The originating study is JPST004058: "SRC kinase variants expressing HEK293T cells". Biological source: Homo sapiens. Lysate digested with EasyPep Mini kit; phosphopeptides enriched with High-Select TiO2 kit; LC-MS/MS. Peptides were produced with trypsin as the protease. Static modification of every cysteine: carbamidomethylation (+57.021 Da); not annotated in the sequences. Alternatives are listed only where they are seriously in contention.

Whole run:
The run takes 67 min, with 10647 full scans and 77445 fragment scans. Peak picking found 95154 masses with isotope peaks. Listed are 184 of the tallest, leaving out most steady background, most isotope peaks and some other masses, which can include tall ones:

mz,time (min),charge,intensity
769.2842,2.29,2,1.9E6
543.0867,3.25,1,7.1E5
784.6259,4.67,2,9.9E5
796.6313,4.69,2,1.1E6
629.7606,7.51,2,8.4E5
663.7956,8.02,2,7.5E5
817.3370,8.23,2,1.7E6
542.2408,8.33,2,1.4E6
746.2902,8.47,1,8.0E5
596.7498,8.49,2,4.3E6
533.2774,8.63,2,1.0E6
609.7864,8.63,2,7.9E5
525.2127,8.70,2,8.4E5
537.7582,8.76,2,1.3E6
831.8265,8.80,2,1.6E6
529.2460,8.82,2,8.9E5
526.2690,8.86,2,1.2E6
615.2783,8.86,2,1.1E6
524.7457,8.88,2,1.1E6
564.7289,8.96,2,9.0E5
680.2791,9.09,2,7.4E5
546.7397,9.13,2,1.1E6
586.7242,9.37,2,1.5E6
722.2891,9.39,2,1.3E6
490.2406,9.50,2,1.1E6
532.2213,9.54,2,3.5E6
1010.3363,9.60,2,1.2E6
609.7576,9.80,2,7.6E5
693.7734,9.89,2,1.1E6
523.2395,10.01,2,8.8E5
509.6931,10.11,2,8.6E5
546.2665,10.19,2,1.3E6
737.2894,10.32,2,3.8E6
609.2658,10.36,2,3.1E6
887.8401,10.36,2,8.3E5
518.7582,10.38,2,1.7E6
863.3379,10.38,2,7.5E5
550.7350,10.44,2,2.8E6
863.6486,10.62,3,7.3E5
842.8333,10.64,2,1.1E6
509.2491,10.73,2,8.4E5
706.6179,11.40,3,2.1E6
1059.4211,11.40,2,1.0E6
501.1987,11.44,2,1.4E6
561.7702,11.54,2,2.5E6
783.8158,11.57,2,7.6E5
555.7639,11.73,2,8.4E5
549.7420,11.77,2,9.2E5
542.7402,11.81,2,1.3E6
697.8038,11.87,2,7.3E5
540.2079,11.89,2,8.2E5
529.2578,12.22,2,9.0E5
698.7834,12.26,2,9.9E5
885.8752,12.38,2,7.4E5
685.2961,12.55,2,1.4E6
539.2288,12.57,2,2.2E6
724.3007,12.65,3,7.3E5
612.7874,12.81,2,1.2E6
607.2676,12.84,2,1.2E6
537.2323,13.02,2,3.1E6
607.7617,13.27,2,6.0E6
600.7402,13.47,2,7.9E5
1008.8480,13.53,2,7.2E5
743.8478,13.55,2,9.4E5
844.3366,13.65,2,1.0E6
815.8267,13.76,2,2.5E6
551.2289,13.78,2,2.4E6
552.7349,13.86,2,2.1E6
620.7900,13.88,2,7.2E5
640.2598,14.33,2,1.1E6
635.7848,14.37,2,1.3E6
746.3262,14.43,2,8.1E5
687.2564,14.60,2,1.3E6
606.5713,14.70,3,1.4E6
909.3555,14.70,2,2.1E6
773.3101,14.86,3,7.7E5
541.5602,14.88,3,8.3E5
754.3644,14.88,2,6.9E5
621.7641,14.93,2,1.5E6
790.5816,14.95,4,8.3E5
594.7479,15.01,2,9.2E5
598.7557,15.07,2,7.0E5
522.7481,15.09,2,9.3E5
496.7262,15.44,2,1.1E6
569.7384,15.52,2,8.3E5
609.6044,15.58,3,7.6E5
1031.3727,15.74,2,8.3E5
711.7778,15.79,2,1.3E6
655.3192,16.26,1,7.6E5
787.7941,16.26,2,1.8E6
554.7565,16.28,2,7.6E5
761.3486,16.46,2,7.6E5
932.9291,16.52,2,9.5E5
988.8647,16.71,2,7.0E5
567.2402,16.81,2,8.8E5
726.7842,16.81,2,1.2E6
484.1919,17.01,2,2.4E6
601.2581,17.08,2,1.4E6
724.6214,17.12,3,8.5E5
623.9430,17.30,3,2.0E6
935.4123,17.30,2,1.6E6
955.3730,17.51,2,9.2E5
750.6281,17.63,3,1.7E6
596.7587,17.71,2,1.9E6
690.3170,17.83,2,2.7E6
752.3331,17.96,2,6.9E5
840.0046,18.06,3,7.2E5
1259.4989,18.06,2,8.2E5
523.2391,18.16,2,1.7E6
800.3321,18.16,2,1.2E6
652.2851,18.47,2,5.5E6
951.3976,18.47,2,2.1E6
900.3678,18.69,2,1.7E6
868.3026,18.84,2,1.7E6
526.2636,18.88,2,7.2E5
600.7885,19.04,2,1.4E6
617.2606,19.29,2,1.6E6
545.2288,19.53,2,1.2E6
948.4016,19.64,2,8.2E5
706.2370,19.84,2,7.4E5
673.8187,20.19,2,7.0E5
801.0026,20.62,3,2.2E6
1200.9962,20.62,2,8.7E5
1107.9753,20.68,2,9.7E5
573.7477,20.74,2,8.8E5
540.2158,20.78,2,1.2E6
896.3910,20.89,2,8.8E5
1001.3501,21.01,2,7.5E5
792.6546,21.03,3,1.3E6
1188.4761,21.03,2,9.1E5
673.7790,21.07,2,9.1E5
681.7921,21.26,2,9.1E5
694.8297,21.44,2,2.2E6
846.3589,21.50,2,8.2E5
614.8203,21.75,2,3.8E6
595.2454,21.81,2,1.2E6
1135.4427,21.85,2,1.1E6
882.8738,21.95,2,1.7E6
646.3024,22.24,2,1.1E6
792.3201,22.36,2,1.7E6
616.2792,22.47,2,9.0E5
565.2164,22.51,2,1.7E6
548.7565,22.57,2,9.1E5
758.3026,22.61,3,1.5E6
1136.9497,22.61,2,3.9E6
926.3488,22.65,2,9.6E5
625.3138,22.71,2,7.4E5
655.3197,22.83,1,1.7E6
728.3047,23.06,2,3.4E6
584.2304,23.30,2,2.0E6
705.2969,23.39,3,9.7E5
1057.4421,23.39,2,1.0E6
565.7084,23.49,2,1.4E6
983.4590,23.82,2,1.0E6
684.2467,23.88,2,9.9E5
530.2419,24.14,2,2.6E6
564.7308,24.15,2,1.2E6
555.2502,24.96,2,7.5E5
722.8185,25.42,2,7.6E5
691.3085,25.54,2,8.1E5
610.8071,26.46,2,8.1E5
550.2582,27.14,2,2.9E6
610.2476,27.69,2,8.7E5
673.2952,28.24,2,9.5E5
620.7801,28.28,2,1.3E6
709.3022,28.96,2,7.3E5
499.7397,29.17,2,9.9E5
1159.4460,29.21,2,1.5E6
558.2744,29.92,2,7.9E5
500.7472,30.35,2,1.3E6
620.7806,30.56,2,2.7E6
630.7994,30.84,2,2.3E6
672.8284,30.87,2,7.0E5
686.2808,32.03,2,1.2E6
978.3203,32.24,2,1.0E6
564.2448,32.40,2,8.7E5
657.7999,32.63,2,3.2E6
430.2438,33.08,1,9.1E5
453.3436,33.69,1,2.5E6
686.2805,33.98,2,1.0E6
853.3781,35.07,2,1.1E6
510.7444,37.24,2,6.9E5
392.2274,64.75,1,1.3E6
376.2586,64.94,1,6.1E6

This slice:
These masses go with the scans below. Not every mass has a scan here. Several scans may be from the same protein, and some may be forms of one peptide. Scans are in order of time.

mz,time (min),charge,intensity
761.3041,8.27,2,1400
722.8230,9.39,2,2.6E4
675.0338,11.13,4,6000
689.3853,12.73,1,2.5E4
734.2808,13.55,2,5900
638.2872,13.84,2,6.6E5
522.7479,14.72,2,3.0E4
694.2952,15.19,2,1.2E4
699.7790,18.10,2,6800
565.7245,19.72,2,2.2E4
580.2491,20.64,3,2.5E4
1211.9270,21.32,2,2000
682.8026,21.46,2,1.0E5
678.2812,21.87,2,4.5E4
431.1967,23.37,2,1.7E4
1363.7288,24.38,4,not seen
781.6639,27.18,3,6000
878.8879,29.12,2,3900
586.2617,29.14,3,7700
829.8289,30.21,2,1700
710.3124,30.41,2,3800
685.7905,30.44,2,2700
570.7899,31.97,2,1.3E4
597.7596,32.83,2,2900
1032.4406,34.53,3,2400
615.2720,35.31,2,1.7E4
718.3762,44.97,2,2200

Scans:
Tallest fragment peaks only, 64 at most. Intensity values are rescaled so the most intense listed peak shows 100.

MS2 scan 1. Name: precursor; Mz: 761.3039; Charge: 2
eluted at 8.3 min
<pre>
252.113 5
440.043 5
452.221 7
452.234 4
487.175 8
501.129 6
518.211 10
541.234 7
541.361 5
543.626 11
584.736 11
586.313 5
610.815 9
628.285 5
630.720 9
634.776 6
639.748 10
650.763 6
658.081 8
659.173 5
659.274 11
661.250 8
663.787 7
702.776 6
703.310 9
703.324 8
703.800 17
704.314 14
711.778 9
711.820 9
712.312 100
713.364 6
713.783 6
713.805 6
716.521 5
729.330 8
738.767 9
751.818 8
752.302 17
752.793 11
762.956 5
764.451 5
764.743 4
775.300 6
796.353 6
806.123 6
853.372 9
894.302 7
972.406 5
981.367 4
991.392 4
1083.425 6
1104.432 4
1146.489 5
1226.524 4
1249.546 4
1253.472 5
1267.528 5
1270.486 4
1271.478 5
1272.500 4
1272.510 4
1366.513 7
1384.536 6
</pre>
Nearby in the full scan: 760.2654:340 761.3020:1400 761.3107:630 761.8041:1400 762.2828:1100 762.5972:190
Candidate peptides:
  HNSTTSSTSS[Phospho]GGYR (0.35)
  HNSTTSSTS[Phospho]SGGYR (0.20)
  HNSTTSS[Phospho]TSSGGYR (0.20)
  HNSTTSST[Phospho]SSGGYR (0.10)
  another sequence or form (0.15)
The fragments leave the site open.
Source protein: Abl interactor 1 (ABI1, Q8IZP0), if the peptide is right
Fragment ions, taking the likeliest candidate: 712.312 prec-H3PO4(2+), 752.302 prec-H2O(2+), 752.793 prec-NH3(2+), 1366.513 y13-H2O, 541.234 b5, 452.221 y4, 796.353 y8-H3PO4, 1384.536 y13, 252.113 b2, 1253.472 y12-NH3, 972.406 b10-H3PO4, 1271.478 y12 iso1, 981.367 y9, 1270.486 y12

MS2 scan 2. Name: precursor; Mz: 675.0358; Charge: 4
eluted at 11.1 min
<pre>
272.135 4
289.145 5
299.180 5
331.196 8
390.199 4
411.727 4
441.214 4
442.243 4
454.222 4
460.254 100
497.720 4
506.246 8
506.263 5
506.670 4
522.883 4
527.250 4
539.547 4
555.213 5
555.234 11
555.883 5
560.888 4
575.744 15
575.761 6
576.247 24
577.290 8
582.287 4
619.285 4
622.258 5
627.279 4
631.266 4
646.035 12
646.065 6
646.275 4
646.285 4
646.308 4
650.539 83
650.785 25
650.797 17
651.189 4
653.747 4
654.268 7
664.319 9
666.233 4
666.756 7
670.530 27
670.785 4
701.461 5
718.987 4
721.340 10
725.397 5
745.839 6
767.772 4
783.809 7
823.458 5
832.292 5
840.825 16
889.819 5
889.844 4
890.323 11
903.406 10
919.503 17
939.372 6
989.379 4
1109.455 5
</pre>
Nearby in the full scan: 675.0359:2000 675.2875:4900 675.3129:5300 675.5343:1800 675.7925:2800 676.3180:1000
Candidate peptides:
  DRPHASGTDGDES[Phospho]EEDPPEHKPSK (0.99)
Source protein: Trimethylguanosine synthase (TGS1, Q96RS0)
Fragment ions: 460.254 y8(2+), 650.539 prec-H3PO4(4+), 670.530 prec-H2O(4+), 650.785 prec-H3PO4(4+) iso1, 919.503 y8, 840.825 b16-H3PO4(2+), 890.323 b16(2+) iso1, 555.234 b11(2+), 721.340 b7, 664.319 b6, 577.290 b5, 331.196 y3, 506.246 b4, 654.268 b13-H3PO4(2+), 745.839 y13-H3PO4(2+), 889.819 b16(2+), 1109.455 b11, 832.292 b15(2+), 289.145 b5(2+), 725.397 y6, 582.287 y10(2+), 670.785 prec-NH3(4+), 497.720 b10(2+), 767.772 b14(2+), 646.275 y23(4+), 272.135 b2, 411.727 y7(2+), 646.308 b6-H2O

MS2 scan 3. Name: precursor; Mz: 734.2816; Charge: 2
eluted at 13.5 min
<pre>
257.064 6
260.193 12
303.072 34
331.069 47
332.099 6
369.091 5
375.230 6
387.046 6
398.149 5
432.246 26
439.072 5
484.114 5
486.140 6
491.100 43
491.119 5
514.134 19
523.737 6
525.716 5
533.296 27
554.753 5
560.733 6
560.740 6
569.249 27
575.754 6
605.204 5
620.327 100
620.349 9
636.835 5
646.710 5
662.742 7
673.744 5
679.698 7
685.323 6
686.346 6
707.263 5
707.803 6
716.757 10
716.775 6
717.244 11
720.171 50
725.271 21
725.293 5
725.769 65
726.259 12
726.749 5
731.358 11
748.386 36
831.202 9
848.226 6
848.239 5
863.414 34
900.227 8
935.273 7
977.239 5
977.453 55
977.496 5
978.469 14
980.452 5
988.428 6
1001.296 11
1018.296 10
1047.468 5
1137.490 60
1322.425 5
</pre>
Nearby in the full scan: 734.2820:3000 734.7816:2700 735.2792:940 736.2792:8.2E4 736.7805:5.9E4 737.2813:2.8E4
Candidate peptides:
  SY[Phospho]CNDQSTGDIK (0.99)
Source protein: Hypoxanthine-guanine phosphoribosyltransferase (HPRT1, P00492)
Fragment ions: 620.327 y6, 725.769 prec-NH3(2+), 1137.490 y10, 977.453 y9, 720.171 b5, 331.069 b2, 491.100 b3, 748.386 y7, 303.072 a2, 863.414 y8, 533.296 y5, 569.249 y10(2+), 432.246 y4, 725.271 prec-H2O(2+), 260.193 y2, 731.358 y7-NH3, 1018.296 b8-H2O, 831.202 b6-NH3, 935.273 b7, 848.226 b6, 375.230 y3, 560.733 y10-NH3(2+)

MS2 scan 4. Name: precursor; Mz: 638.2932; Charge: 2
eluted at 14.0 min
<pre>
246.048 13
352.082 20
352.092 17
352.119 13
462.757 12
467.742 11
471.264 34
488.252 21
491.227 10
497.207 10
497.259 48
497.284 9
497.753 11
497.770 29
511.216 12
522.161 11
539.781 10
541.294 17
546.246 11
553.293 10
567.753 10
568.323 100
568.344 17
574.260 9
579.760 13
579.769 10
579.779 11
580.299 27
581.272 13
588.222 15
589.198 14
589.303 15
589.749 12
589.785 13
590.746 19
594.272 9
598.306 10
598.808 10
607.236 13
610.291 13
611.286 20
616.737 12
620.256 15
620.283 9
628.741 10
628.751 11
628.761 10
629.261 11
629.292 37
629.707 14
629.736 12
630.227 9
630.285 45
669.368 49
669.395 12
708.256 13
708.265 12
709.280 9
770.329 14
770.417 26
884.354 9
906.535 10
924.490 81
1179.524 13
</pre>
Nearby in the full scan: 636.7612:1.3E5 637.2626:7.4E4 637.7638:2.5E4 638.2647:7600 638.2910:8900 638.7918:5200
Candidate peptides:
  PSS[Phospho]PGTTPPQAR (0.98)
Source protein: Chromatin assembly factor 1 subunit B (CHAF1B, Q13112)
Fragment ions: 568.323 y5, 924.490 y9, 669.368 y6, 497.259 y10-H3PO4(2+), 629.292 prec-H2O(2+), 471.264 y4, 770.417 y7, 352.092 b3, 589.303 prec-H3PO4(2+), 589.198 b6-H2O, 610.291 b7-H3PO4, 708.256 b7, 462.757 y9(2+), 546.246 y10(2+), 884.354 b9-H2O

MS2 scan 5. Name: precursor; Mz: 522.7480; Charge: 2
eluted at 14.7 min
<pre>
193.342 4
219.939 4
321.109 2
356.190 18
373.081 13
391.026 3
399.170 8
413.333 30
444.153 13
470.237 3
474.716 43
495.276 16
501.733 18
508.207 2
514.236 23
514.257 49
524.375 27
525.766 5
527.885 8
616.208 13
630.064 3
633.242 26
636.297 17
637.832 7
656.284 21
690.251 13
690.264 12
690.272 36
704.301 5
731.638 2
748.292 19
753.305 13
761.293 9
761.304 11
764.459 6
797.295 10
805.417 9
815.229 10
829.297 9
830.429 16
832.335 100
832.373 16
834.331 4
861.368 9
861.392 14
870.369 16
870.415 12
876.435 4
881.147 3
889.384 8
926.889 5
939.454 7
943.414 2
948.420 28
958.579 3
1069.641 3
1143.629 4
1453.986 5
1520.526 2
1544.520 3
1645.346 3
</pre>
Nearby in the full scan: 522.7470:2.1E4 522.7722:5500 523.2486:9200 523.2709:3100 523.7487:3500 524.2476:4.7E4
Candidate peptides:
  LVAAGSY[Phospho]QR (0.98)
Source protein: Polyamine-modulated factor 1 (PMF1, Q6P1K2)
Fragment ions: 832.335 y7, 633.242 y4, 514.236 prec-NH3(2+), 870.369 b8, 616.208 y4-NH3, 690.264 y5, 761.293 y6

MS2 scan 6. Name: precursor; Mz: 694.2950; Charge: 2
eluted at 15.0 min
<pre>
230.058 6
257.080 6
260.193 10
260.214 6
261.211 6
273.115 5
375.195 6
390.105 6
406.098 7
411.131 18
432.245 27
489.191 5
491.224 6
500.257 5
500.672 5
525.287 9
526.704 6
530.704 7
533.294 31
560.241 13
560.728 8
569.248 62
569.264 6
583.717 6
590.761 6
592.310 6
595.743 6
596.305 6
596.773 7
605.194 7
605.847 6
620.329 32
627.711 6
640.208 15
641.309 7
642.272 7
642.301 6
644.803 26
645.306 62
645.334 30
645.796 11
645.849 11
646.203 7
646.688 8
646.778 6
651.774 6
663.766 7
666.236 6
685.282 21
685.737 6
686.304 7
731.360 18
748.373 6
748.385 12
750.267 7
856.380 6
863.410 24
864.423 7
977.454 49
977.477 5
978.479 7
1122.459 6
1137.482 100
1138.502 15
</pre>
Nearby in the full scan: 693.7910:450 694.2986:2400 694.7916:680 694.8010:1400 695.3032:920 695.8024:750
Compared with scan 3, the neutral mass is about 79.97 Da lighter. Shared peaks include that scan's y4, y5, y6, y7, y8, y9, y10 and y10(2+). Moved by the same mass: scan 3's b3 to 411.131, b5 to 640.208.
Candidate peptides:
  SYCNDQSTGDIK (0.99)
Source protein: Hypoxanthine-guanine phosphoribosyltransferase (HPRT1, P00492)
Fragment ions: 1137.482 y10, 569.248 y10(2+), 977.454 y9, 620.329 y6, 533.294 y5, 432.245 y4, 863.410 y8, 685.282 prec-H2O(2+), 411.131 b3, 731.360 y7-NH3, 640.208 b5, 560.241 y10-H2O(2+), 748.385 y7, 260.193 y2, 560.728 y10-NH3(2+), 642.272 y11-NH3(2+), 390.105 int. CND

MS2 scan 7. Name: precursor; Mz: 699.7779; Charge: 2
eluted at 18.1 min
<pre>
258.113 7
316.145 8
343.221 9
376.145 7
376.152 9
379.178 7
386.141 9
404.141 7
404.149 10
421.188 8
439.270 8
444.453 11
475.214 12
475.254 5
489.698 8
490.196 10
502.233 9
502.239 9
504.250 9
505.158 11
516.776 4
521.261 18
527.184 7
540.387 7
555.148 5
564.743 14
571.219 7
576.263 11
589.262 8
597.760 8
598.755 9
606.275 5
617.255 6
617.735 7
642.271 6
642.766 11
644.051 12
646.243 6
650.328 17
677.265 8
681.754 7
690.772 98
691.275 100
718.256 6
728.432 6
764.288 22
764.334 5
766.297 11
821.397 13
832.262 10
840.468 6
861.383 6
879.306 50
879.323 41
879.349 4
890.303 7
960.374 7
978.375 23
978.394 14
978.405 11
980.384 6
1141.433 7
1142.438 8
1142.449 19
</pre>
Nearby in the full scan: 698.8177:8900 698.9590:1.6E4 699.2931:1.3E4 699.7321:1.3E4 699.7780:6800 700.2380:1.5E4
Candidate peptides:
  QEYVDY[Phospho]SESAK (0.99)
Source protein: H/ACA ribonucleoprotein complex subunit DKC1 (DKC1, O60832)
Fragment ions: 691.275 prec-NH3(2+), 690.772 prec-H2O(2+), 879.306 y7, 978.375 y8, 764.288 y6, 521.261 y5, 404.149 b3-NH3, 490.196 y8(2+) iso1, 502.233 b4-H2O, 1142.438 y9 iso1, 489.698 y8(2+), 571.219 y9(2+), 258.113 b2, 1141.433 y9, 960.374 y8-H2O, 617.255 b5-H2O

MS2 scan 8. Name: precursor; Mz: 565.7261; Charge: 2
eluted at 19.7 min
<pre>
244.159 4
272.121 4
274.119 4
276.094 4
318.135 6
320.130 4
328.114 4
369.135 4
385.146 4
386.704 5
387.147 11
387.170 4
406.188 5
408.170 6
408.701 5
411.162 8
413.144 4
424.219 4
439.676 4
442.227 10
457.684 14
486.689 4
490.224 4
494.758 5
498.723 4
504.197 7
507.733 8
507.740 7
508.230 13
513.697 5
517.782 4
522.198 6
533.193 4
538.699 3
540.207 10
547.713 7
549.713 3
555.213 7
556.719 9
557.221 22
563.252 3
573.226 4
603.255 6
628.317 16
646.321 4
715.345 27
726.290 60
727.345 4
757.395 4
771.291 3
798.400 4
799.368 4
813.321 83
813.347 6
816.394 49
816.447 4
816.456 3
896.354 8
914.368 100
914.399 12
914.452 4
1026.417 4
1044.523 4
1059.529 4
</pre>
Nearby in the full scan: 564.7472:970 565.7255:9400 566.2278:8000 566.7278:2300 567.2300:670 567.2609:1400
Candidate peptides:
  SETSWES[Phospho]PK (0.99)
Source protein: Protein LYRIC (MTDH, Q86UE4)
Fragment ions: 914.368 y7, 813.321 y6, 726.290 y5, 816.394 y7-H3PO4, 715.345 y6-H3PO4, 557.221 prec-NH3(2+), 628.317 y5-H3PO4, 457.684 y7(2+), 387.147 b4-H2O, 442.227 y4-H3PO4, 540.207 y4, 556.719 prec-H2O(2+), 411.162 y3, 896.354 y7-H2O, 318.135 b3, 522.198 y8(2+), 513.697 y8-NH3(2+), 408.701 y7-H3PO4(2+), 573.226 b5-H2O, 274.119 int. SW

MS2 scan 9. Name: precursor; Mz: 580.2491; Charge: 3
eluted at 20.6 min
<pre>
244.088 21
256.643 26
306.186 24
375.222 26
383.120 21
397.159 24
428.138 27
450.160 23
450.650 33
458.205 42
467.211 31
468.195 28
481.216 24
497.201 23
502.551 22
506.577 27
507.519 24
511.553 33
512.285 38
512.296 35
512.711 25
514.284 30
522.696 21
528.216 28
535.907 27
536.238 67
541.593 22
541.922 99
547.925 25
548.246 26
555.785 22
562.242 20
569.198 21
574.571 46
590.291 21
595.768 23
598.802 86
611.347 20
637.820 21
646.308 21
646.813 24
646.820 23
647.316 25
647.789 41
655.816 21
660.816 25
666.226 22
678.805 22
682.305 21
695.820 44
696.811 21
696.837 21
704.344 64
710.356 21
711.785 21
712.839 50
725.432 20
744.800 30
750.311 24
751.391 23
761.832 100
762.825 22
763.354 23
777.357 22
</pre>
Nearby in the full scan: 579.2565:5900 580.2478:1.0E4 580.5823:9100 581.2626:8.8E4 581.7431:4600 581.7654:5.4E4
Candidate peptides:
  SENNSSNS[Phospho]DIVHVEK (0.50)
  SENNSS[Phospho]NSDIVHVEK (0.30)
  SENNS[Phospho]SNSDIVHVEK (0.15)
The fragments leave the site open.
Source protein: Bcl-2-like protein 13 (BCL2L13, Q9BXK5)
Fragment ions, taking the likeliest candidate: 761.832 y13(2+), 598.802 y11-H3PO4(2+), 712.839 y13-H3PO4(2+), 574.571 prec-NH3(3+), 647.789 y11(2+), 512.285 y4, 428.138 b4-NH3, 375.222 y3, 256.643 y4(2+), 595.768 y10-NH3(2+), 777.357 y14-H3PO4(2+), 655.816 y12-H3PO4(2+), 611.347 y5

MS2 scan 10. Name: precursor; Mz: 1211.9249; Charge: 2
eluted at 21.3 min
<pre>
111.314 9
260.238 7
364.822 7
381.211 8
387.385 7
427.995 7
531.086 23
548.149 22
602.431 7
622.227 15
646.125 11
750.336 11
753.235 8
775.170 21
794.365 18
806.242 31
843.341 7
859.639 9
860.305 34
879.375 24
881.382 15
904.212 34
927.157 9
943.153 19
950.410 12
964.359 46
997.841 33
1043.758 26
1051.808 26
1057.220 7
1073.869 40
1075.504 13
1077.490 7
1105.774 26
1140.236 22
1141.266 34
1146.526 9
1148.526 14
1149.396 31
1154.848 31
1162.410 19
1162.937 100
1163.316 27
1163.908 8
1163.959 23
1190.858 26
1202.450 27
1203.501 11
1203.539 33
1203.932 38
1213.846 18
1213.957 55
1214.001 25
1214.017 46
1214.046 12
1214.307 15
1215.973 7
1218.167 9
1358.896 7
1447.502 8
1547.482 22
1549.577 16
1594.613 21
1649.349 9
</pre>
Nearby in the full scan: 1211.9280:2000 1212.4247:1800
Candidate peptides:
  FEEESKEPVADEEEEDS[Phospho]DDD (0.90)
Source protein: Methylosome subunit pICln (CLNS1A, P54105)
Fragment ions: 1162.937 prec-H3PO4(2+), 1073.869 y18(2+), 904.212 y7, 806.242 y7-H3PO4, 879.375 b7, 548.149 y5-H3PO4, 775.170 y6, 622.227 b5, 1075.504 b9, 646.125 y5, 750.336 b6, 1146.526 b10

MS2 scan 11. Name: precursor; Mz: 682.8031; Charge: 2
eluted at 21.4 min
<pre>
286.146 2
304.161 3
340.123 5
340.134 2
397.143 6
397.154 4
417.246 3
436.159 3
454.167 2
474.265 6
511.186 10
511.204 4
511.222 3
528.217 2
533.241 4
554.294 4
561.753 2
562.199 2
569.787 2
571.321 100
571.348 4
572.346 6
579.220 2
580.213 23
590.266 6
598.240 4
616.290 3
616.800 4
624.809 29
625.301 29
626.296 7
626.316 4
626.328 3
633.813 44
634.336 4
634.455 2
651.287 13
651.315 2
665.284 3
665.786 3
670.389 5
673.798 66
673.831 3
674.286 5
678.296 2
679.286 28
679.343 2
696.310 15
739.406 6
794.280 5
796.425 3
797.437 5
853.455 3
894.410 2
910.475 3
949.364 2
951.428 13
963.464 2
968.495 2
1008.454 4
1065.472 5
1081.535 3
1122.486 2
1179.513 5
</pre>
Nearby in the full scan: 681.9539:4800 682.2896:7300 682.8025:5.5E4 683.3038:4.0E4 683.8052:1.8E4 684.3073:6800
Candidate peptides:
  QGGGGGGGS[Phospho]VPGIER (0.99)
Source protein: Heterogeneous nuclear ribonucleoprotein M (HNRNPM, P52272)
Fragment ions: 571.321 y5, 673.798 prec-H2O(2+), 633.813 prec-H3PO4(2+), 696.310 b10-H3PO4, 951.428 y9, 511.186 b8-NH3, 739.406 y7-H3PO4, 474.265 y4, 397.143 b6-NH3, 590.266 y13(2+), 340.123 b5-NH3, 1065.472 y11, 1179.513 y13, 794.280 b10, 670.389 y6, 674.286 prec-NH3(2+), 1008.454 y10, 554.294 y5-NH3, 533.241 y11(2+), 417.246 y3, 910.475 y10-H3PO4, 853.455 y9-H3PO4, 1081.535 y13-H3PO4, 796.425 y8-H3PO4, 304.161 y2, 561.753 y12(2+), 569.787 y14-H3PO4(2+), 1122.486 y12, 963.464 b13-H3PO4, 454.167 b7-NH3, 528.217 b8, 894.410 y8

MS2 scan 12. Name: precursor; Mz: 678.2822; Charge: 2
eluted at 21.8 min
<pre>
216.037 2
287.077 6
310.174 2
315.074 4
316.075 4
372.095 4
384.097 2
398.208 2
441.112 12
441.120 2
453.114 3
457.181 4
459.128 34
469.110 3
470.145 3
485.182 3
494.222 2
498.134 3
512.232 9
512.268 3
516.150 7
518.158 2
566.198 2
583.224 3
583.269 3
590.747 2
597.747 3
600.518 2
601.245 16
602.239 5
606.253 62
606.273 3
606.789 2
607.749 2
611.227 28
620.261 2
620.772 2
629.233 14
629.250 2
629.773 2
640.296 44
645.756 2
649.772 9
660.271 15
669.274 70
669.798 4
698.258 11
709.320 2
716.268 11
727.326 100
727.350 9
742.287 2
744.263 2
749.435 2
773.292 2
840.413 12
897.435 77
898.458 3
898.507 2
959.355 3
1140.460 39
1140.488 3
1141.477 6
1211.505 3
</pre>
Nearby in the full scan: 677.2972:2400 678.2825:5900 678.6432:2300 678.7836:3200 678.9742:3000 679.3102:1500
Candidate peptides:
  GSAY[Phospho]GLSGADSYK (0.99)
Source protein: RNA-binding protein 5 (RBM5, P52756)
Fragment ions: 727.326 y7, 897.435 y9, 669.274 prec-H2O(2+), 606.253 y11(2+), 640.296 y6, 1140.460 y10, 459.128 b4, 611.227 b6-H2O, 629.233 b6, 840.413 y8, 698.258 b7-H2O, 716.268 b7, 512.232 y4, 649.772 y12(2+), 516.150 b5, 287.077 int. AY[Phospho]-CO, 372.095 int. AY[Phospho]G, 315.074 int. AY[Phospho], 959.355 b10, 485.182 int. AY[Phospho]GL, 1211.505 y11, 583.269 y5, 498.134 b5-H2O, 597.747 y11-NH3(2+), 709.320 y7-H2O, 310.174 y2, 441.120 b4-H2O, 773.292 b8, 494.222 y4-H2O

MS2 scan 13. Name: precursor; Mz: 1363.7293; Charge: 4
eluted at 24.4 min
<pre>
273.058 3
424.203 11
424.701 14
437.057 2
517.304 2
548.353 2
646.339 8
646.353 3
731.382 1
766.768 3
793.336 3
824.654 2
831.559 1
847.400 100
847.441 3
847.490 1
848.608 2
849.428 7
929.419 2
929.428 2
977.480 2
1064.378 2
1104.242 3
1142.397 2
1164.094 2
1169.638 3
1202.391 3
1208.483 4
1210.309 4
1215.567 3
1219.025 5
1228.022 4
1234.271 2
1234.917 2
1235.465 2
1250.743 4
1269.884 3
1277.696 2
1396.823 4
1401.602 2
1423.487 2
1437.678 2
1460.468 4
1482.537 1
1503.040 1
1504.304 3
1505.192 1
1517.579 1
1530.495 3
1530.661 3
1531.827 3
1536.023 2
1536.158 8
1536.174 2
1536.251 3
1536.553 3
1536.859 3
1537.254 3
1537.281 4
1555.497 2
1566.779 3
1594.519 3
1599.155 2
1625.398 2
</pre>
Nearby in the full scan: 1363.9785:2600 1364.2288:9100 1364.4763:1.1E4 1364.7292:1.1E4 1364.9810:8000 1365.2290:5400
Candidate peptides: no confident match

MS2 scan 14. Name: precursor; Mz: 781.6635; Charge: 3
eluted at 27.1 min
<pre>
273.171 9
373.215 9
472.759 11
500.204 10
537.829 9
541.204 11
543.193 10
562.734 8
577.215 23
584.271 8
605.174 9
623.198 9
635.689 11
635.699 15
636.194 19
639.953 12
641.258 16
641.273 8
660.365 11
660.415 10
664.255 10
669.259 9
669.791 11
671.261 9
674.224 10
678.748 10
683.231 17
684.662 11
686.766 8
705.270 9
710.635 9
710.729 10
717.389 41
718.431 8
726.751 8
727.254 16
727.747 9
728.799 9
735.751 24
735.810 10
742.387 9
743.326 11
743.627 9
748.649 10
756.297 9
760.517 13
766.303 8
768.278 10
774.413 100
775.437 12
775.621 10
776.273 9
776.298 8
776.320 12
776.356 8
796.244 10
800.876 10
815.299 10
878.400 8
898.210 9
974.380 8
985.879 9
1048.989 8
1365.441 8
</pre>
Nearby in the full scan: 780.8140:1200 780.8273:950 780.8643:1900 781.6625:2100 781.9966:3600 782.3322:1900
Candidate peptides:
  RTSS[Phospho]TCS[Phospho]NESLSVGGTSVTPR (0.15)
  RTS[Phospho]STCS[Phospho]NESLSVGGTSVTPR (0.10)
  RTS[Phospho]S[Phospho]TCSNESLSVGGTSVTPR (0.10)
  RTSST[Phospho]CS[Phospho]NESLSVGGTSVTPR (0.05)
  another sequence or form (0.60)
The fragments leave the site open.
Source protein: TBC1 domain family member 4 (TBC1D4, O60343), if the peptide is right
Fragment ions, taking the likeliest candidate: 774.413 y8, 717.389 y7, 735.751 b12(2+), 683.231 b11-H2O(2+), 635.689 b10(2+), 660.365 y6, 543.193 b9-H3PO4(2+), 776.273 b13-H2O(2+), 373.215 y3, 985.879 b18(2+), 726.751 b12-H2O(2+), 686.766 b12-H3PO4(2+), 1365.441 b11-H2O

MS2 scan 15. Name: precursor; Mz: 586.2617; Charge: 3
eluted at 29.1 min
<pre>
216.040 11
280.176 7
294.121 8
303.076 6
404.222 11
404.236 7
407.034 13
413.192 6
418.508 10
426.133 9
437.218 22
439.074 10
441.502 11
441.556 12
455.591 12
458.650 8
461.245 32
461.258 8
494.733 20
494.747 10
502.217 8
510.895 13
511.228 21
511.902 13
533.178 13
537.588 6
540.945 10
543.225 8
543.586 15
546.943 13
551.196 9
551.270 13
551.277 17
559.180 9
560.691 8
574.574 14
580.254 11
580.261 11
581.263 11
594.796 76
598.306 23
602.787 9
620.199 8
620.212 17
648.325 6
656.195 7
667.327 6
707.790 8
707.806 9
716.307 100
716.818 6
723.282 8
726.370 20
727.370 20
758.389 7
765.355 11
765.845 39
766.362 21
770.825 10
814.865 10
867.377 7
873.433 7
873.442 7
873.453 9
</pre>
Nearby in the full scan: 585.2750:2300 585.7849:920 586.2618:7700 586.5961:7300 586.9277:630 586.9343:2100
Candidate peptides:
  EPVY[Phospho]SLDFQHGTAGR (0.98)
Source protein: Chromatin assembly factor 1 subunit B (CHAF1B, Q13112)
Fragment ions: 716.307 y12(2+), 594.796 y11(2+), 765.845 y13(2+), 461.245 y5, 598.306 y6, 437.218 y8(2+), 511.228 y13(3+) iso1, 494.733 y9(2+), 726.370 y7, 551.277 y10(2+), 510.895 y13(3+), 580.261 prec-H2O(3+), 404.222 y4, 559.180 int. Y[Phospho]SLD, 551.196 b4-H2O, 543.225 int. VY[Phospho]SL, 707.790 y12-NH3(2+), 873.433 y8, 413.192 int. FQH

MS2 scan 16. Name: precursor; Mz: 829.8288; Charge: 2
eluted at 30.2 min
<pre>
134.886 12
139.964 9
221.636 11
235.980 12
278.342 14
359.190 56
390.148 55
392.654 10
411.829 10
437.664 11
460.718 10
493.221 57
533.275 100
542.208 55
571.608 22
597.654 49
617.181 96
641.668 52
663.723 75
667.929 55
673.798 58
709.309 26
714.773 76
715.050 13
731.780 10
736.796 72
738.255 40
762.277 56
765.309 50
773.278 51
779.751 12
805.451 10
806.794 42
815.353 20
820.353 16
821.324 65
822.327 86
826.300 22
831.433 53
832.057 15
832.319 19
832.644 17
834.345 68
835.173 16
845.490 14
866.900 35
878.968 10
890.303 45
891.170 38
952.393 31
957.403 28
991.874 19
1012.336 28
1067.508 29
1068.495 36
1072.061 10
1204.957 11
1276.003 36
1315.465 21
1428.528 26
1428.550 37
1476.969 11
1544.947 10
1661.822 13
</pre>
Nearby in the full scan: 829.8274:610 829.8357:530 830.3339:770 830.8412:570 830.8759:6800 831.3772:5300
Candidate peptides:
  MVIY[Phospho]DLHESTY[Phospho]K (0.90)
Source protein: Very large A-kinase anchor protein (CRYBG3, Q68DQ2)
Fragment ions: 714.773 y10(2+), 821.324 prec-NH3(2+), 390.148 y2, 1428.550 y10, 952.393 b7, 957.403 y7, 826.300 y6-H2O, 1315.465 y9, 815.353 b6

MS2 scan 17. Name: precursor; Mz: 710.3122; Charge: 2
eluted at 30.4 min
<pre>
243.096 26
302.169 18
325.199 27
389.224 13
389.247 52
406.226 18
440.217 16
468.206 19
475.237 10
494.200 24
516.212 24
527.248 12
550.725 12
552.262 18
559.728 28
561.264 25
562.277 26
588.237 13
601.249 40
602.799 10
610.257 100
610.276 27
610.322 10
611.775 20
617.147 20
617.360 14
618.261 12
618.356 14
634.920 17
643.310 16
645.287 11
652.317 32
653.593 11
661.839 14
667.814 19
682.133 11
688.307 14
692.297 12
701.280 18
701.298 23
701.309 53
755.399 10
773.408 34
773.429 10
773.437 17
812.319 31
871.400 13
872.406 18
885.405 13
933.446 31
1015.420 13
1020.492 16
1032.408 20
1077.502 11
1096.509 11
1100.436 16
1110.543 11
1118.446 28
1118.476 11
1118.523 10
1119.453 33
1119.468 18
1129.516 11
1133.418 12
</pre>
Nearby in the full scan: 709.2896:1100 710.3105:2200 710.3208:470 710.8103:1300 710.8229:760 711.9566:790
Candidate peptides:
  SLTSCS[Phospho]SDITLR (0.50)
  SLTSCSS[Phospho]DITLR (0.45)
The fragments leave the site open.
Source protein: LIM domain only protein 7 (LMO7, Q8WWI1)
Fragment ions, taking the likeliest candidate: 610.257 y10(2+), 701.309 prec-H2O(2+), 389.247 y3, 601.249 y10-H2O(2+), 773.408 y7-H3PO4, 1119.453 y9 iso1, 933.446 y8-H3PO4, 1118.446 y9, 559.728 y9(2+), 561.264 y10-H3PO4(2+), 516.212 y8(2+), 302.169 b3, 1100.436 y9-H2O, 617.360 y5, 871.400 y7, 550.725 y9-H2O(2+), 618.261 b6-H3PO4

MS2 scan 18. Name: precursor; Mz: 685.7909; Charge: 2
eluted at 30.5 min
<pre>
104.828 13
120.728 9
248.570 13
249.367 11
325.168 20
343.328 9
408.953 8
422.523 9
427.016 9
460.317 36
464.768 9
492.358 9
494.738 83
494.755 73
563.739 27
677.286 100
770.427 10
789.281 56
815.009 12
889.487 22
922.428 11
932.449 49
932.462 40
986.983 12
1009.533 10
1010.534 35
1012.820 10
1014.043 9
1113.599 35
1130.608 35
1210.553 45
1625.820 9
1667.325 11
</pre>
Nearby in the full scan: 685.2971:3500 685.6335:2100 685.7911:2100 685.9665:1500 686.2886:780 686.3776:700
Candidate peptides:
  CYDTY[Phospho]QLSLK (0.85)
  another sequence or form (0.15)
Source protein: Nucleolar protein 10 (NOL10, Q9BSC4)
Fragment ions: 677.286 prec-NH3(2+), 932.449 y7, 1210.553 y9, 460.317 y4

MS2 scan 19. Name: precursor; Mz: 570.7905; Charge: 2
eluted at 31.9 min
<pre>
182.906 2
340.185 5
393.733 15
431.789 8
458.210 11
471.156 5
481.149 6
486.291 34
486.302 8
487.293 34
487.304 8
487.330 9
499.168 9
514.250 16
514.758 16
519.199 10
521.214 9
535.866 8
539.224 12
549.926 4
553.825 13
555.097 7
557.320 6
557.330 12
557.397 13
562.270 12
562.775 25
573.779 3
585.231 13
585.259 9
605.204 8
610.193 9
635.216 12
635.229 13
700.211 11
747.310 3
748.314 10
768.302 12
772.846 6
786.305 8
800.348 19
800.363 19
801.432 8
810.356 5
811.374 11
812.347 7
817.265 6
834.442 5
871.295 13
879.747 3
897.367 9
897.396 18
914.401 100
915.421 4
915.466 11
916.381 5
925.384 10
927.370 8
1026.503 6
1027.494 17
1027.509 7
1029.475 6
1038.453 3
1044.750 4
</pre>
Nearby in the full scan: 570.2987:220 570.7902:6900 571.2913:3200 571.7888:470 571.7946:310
Candidate peptides:
  LLNY[Phospho]APLEK (0.99)
Source protein: DNA-directed RNA polymerases I, II, and III subunit RPABC5 (POLR2L, P62875)
Fragment ions: 914.401 y7, 486.291 y4, 800.363 y6, 1027.494 y8, 514.250 y8(2+), 562.270 prec-NH3(2+), 557.330 y5, 897.367 y7-NH3

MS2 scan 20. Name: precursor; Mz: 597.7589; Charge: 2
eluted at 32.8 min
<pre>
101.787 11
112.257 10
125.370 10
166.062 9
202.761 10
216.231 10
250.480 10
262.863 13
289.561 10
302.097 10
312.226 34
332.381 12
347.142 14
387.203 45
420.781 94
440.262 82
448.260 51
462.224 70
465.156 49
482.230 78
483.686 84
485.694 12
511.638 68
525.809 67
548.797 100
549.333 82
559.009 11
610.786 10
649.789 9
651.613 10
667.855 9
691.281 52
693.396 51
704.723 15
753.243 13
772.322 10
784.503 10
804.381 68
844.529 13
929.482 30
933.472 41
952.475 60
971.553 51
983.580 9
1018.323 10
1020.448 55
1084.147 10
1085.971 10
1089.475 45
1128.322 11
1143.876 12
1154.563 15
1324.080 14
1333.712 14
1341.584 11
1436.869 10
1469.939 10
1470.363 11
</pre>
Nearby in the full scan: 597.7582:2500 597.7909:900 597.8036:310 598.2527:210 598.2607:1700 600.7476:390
Candidate peptides:
  SSSEIY[Phospho]GLMK (0.90)
Source protein: Glycerol kinase 3 (GK3, Q14409) (or a close relative)
Fragment ions: 804.381 y6, 1020.448 y8, 691.281 y5, 448.260 y4, 1089.475 y9-H2O

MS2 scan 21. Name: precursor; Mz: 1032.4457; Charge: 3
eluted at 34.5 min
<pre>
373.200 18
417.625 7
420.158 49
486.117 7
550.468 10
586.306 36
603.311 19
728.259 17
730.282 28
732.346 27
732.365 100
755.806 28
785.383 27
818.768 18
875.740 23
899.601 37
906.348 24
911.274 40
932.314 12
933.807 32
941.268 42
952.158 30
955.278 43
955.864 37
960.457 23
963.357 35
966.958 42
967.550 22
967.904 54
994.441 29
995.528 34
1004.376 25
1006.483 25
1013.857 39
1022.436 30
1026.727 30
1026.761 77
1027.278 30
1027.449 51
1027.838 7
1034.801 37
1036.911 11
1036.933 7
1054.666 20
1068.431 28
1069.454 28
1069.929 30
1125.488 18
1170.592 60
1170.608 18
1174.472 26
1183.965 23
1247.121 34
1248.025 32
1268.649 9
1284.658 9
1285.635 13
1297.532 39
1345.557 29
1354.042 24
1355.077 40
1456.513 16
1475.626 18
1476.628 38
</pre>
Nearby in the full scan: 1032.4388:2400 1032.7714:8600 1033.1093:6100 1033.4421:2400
Candidate peptides:
  EREES[Phospho]EDELEEANGNNPIDIEVDQNK (0.90)
Source protein: REST corepressor 1 (RCOR1, Q9UKL0)
Fragment ions: 1026.761 prec-NH3(3+), 963.357 b16(2+), 1345.557 b23-NH3(2+), 1068.431 b18(2+), 732.346 y6, 785.383 y14(2+), 1006.483 y18(2+), 1354.042 b23(2+), 906.348 b15(2+), 960.457 y8, 603.311 y5, 1170.608 y10, 728.259 b11(2+), 1284.658 y11

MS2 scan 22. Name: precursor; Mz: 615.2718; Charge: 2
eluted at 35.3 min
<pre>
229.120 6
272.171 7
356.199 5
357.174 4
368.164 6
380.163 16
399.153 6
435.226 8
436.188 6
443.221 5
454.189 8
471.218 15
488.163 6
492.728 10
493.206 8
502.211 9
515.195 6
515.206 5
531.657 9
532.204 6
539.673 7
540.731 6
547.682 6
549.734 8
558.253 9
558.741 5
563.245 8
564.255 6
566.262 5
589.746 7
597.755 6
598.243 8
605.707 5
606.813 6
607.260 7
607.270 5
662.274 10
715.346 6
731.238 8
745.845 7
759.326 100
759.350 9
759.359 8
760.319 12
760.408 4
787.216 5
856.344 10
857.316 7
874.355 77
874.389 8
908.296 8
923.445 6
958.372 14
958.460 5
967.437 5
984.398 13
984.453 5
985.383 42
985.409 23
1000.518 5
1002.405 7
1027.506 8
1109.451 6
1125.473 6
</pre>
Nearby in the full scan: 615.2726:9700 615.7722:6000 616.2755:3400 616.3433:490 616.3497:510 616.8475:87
Candidate peptides:
  NLQDPFY[Phospho]PR (0.99)
Source protein: Transcription elongation factor A protein-like 4 (TCEAL4, Q96EI5) (or a close relative)
Fragment ions: 759.326 y5, 874.355 y6, 985.383 y7-NH3, 380.163 y5(2+), 471.218 b4, 958.372 b7, 984.398 y7-H2O, 856.344 y6-H2O, 662.274 y4, 558.253 y8(2+), 493.206 y7-NH3(2+), 454.189 b4-NH3, 549.734 y8-NH3(2+), 857.316 y6-NH3, 1002.405 y7, 272.171 y2, 488.163 int. PFY[Phospho], 715.346 b6, 515.206 y3, 356.199 b3

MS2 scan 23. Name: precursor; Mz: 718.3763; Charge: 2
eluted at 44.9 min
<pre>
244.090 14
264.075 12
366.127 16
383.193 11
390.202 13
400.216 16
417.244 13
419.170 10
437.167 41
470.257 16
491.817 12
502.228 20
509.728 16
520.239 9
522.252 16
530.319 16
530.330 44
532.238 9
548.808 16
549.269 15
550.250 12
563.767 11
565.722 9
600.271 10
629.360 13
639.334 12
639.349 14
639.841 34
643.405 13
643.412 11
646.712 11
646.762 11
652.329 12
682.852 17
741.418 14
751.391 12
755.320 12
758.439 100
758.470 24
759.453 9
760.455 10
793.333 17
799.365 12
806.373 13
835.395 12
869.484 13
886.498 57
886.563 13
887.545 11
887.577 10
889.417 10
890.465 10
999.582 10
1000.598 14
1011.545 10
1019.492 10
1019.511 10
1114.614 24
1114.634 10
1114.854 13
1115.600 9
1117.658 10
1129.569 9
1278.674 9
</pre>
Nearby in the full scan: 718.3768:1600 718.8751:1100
Candidate peptides: no confident match

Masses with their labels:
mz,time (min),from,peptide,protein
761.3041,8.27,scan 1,HNSTTSSTSS[Phospho]GGYR (only a guess),"ABI1, if the peptide is right"
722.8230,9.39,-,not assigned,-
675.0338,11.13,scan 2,DRPHASGTDGDES[Phospho]EEDPPEHKPSK,TGS1
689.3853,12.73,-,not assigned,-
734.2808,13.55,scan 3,SY[Phospho]CNDQSTGDIK,HPRT1
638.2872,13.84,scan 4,PSS[Phospho]PGTTPPQAR,CHAF1B
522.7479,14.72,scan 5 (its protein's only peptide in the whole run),LVAAGSY[Phospho]QR,PMF1 (rests on one peptide)
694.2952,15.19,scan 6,SYCNDQSTGDIK,HPRT1
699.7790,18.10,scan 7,QEYVDY[Phospho]SESAK,DKC1
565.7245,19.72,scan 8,SETSWES[Phospho]PK,MTDH
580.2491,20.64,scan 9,SENNSSNS[Phospho]DIVHVEK (site uncertain),BCL2L13
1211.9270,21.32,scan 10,FEEESKEPVADEEEEDS[Phospho]DDD,CLNS1A
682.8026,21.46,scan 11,QGGGGGGGS[Phospho]VPGIER,HNRNPM
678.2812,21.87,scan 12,GSAY[Phospho]GLSGADSYK,RBM5
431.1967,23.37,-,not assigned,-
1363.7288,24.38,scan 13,not assigned,-
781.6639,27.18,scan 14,RTSS[Phospho]TCS[Phospho]NESLSVGGTSVTPR (only a guess),"TBC1D4, if the peptide is right"
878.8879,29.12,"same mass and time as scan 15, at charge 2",EPVY[Phospho]SLDFQHGTAGR,CHAF1B
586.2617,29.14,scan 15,EPVY[Phospho]SLDFQHGTAGR,CHAF1B
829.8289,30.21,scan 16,MVIY[Phospho]DLHESTY[Phospho]K,CRYBG3
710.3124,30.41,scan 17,SLTSCS[Phospho]SDITLR (site uncertain),LMO7
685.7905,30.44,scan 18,CYDTY[Phospho]QLSLK,NOL10
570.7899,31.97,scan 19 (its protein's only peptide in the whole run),LLNY[Phospho]APLEK,POLR2L (rests on one peptide)
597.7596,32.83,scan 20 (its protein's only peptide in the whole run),SSSEIY[Phospho]GLMK,GK3 (or a close relative) (rests on one peptide)
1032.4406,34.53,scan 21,EREES[Phospho]EDELEEANGNNPIDIEVDQNK,RCOR1
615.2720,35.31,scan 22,NLQDPFY[Phospho]PR,TCEAL4 (or a close relative)
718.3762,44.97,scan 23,not assigned,-

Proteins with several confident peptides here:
- Scans 4 and 15: 2 peptides of Chromatin assembly factor 1 subunit B (CHAF1B, Q13112). These scans cover residues 14-28 and 427-438 of its 559 residues.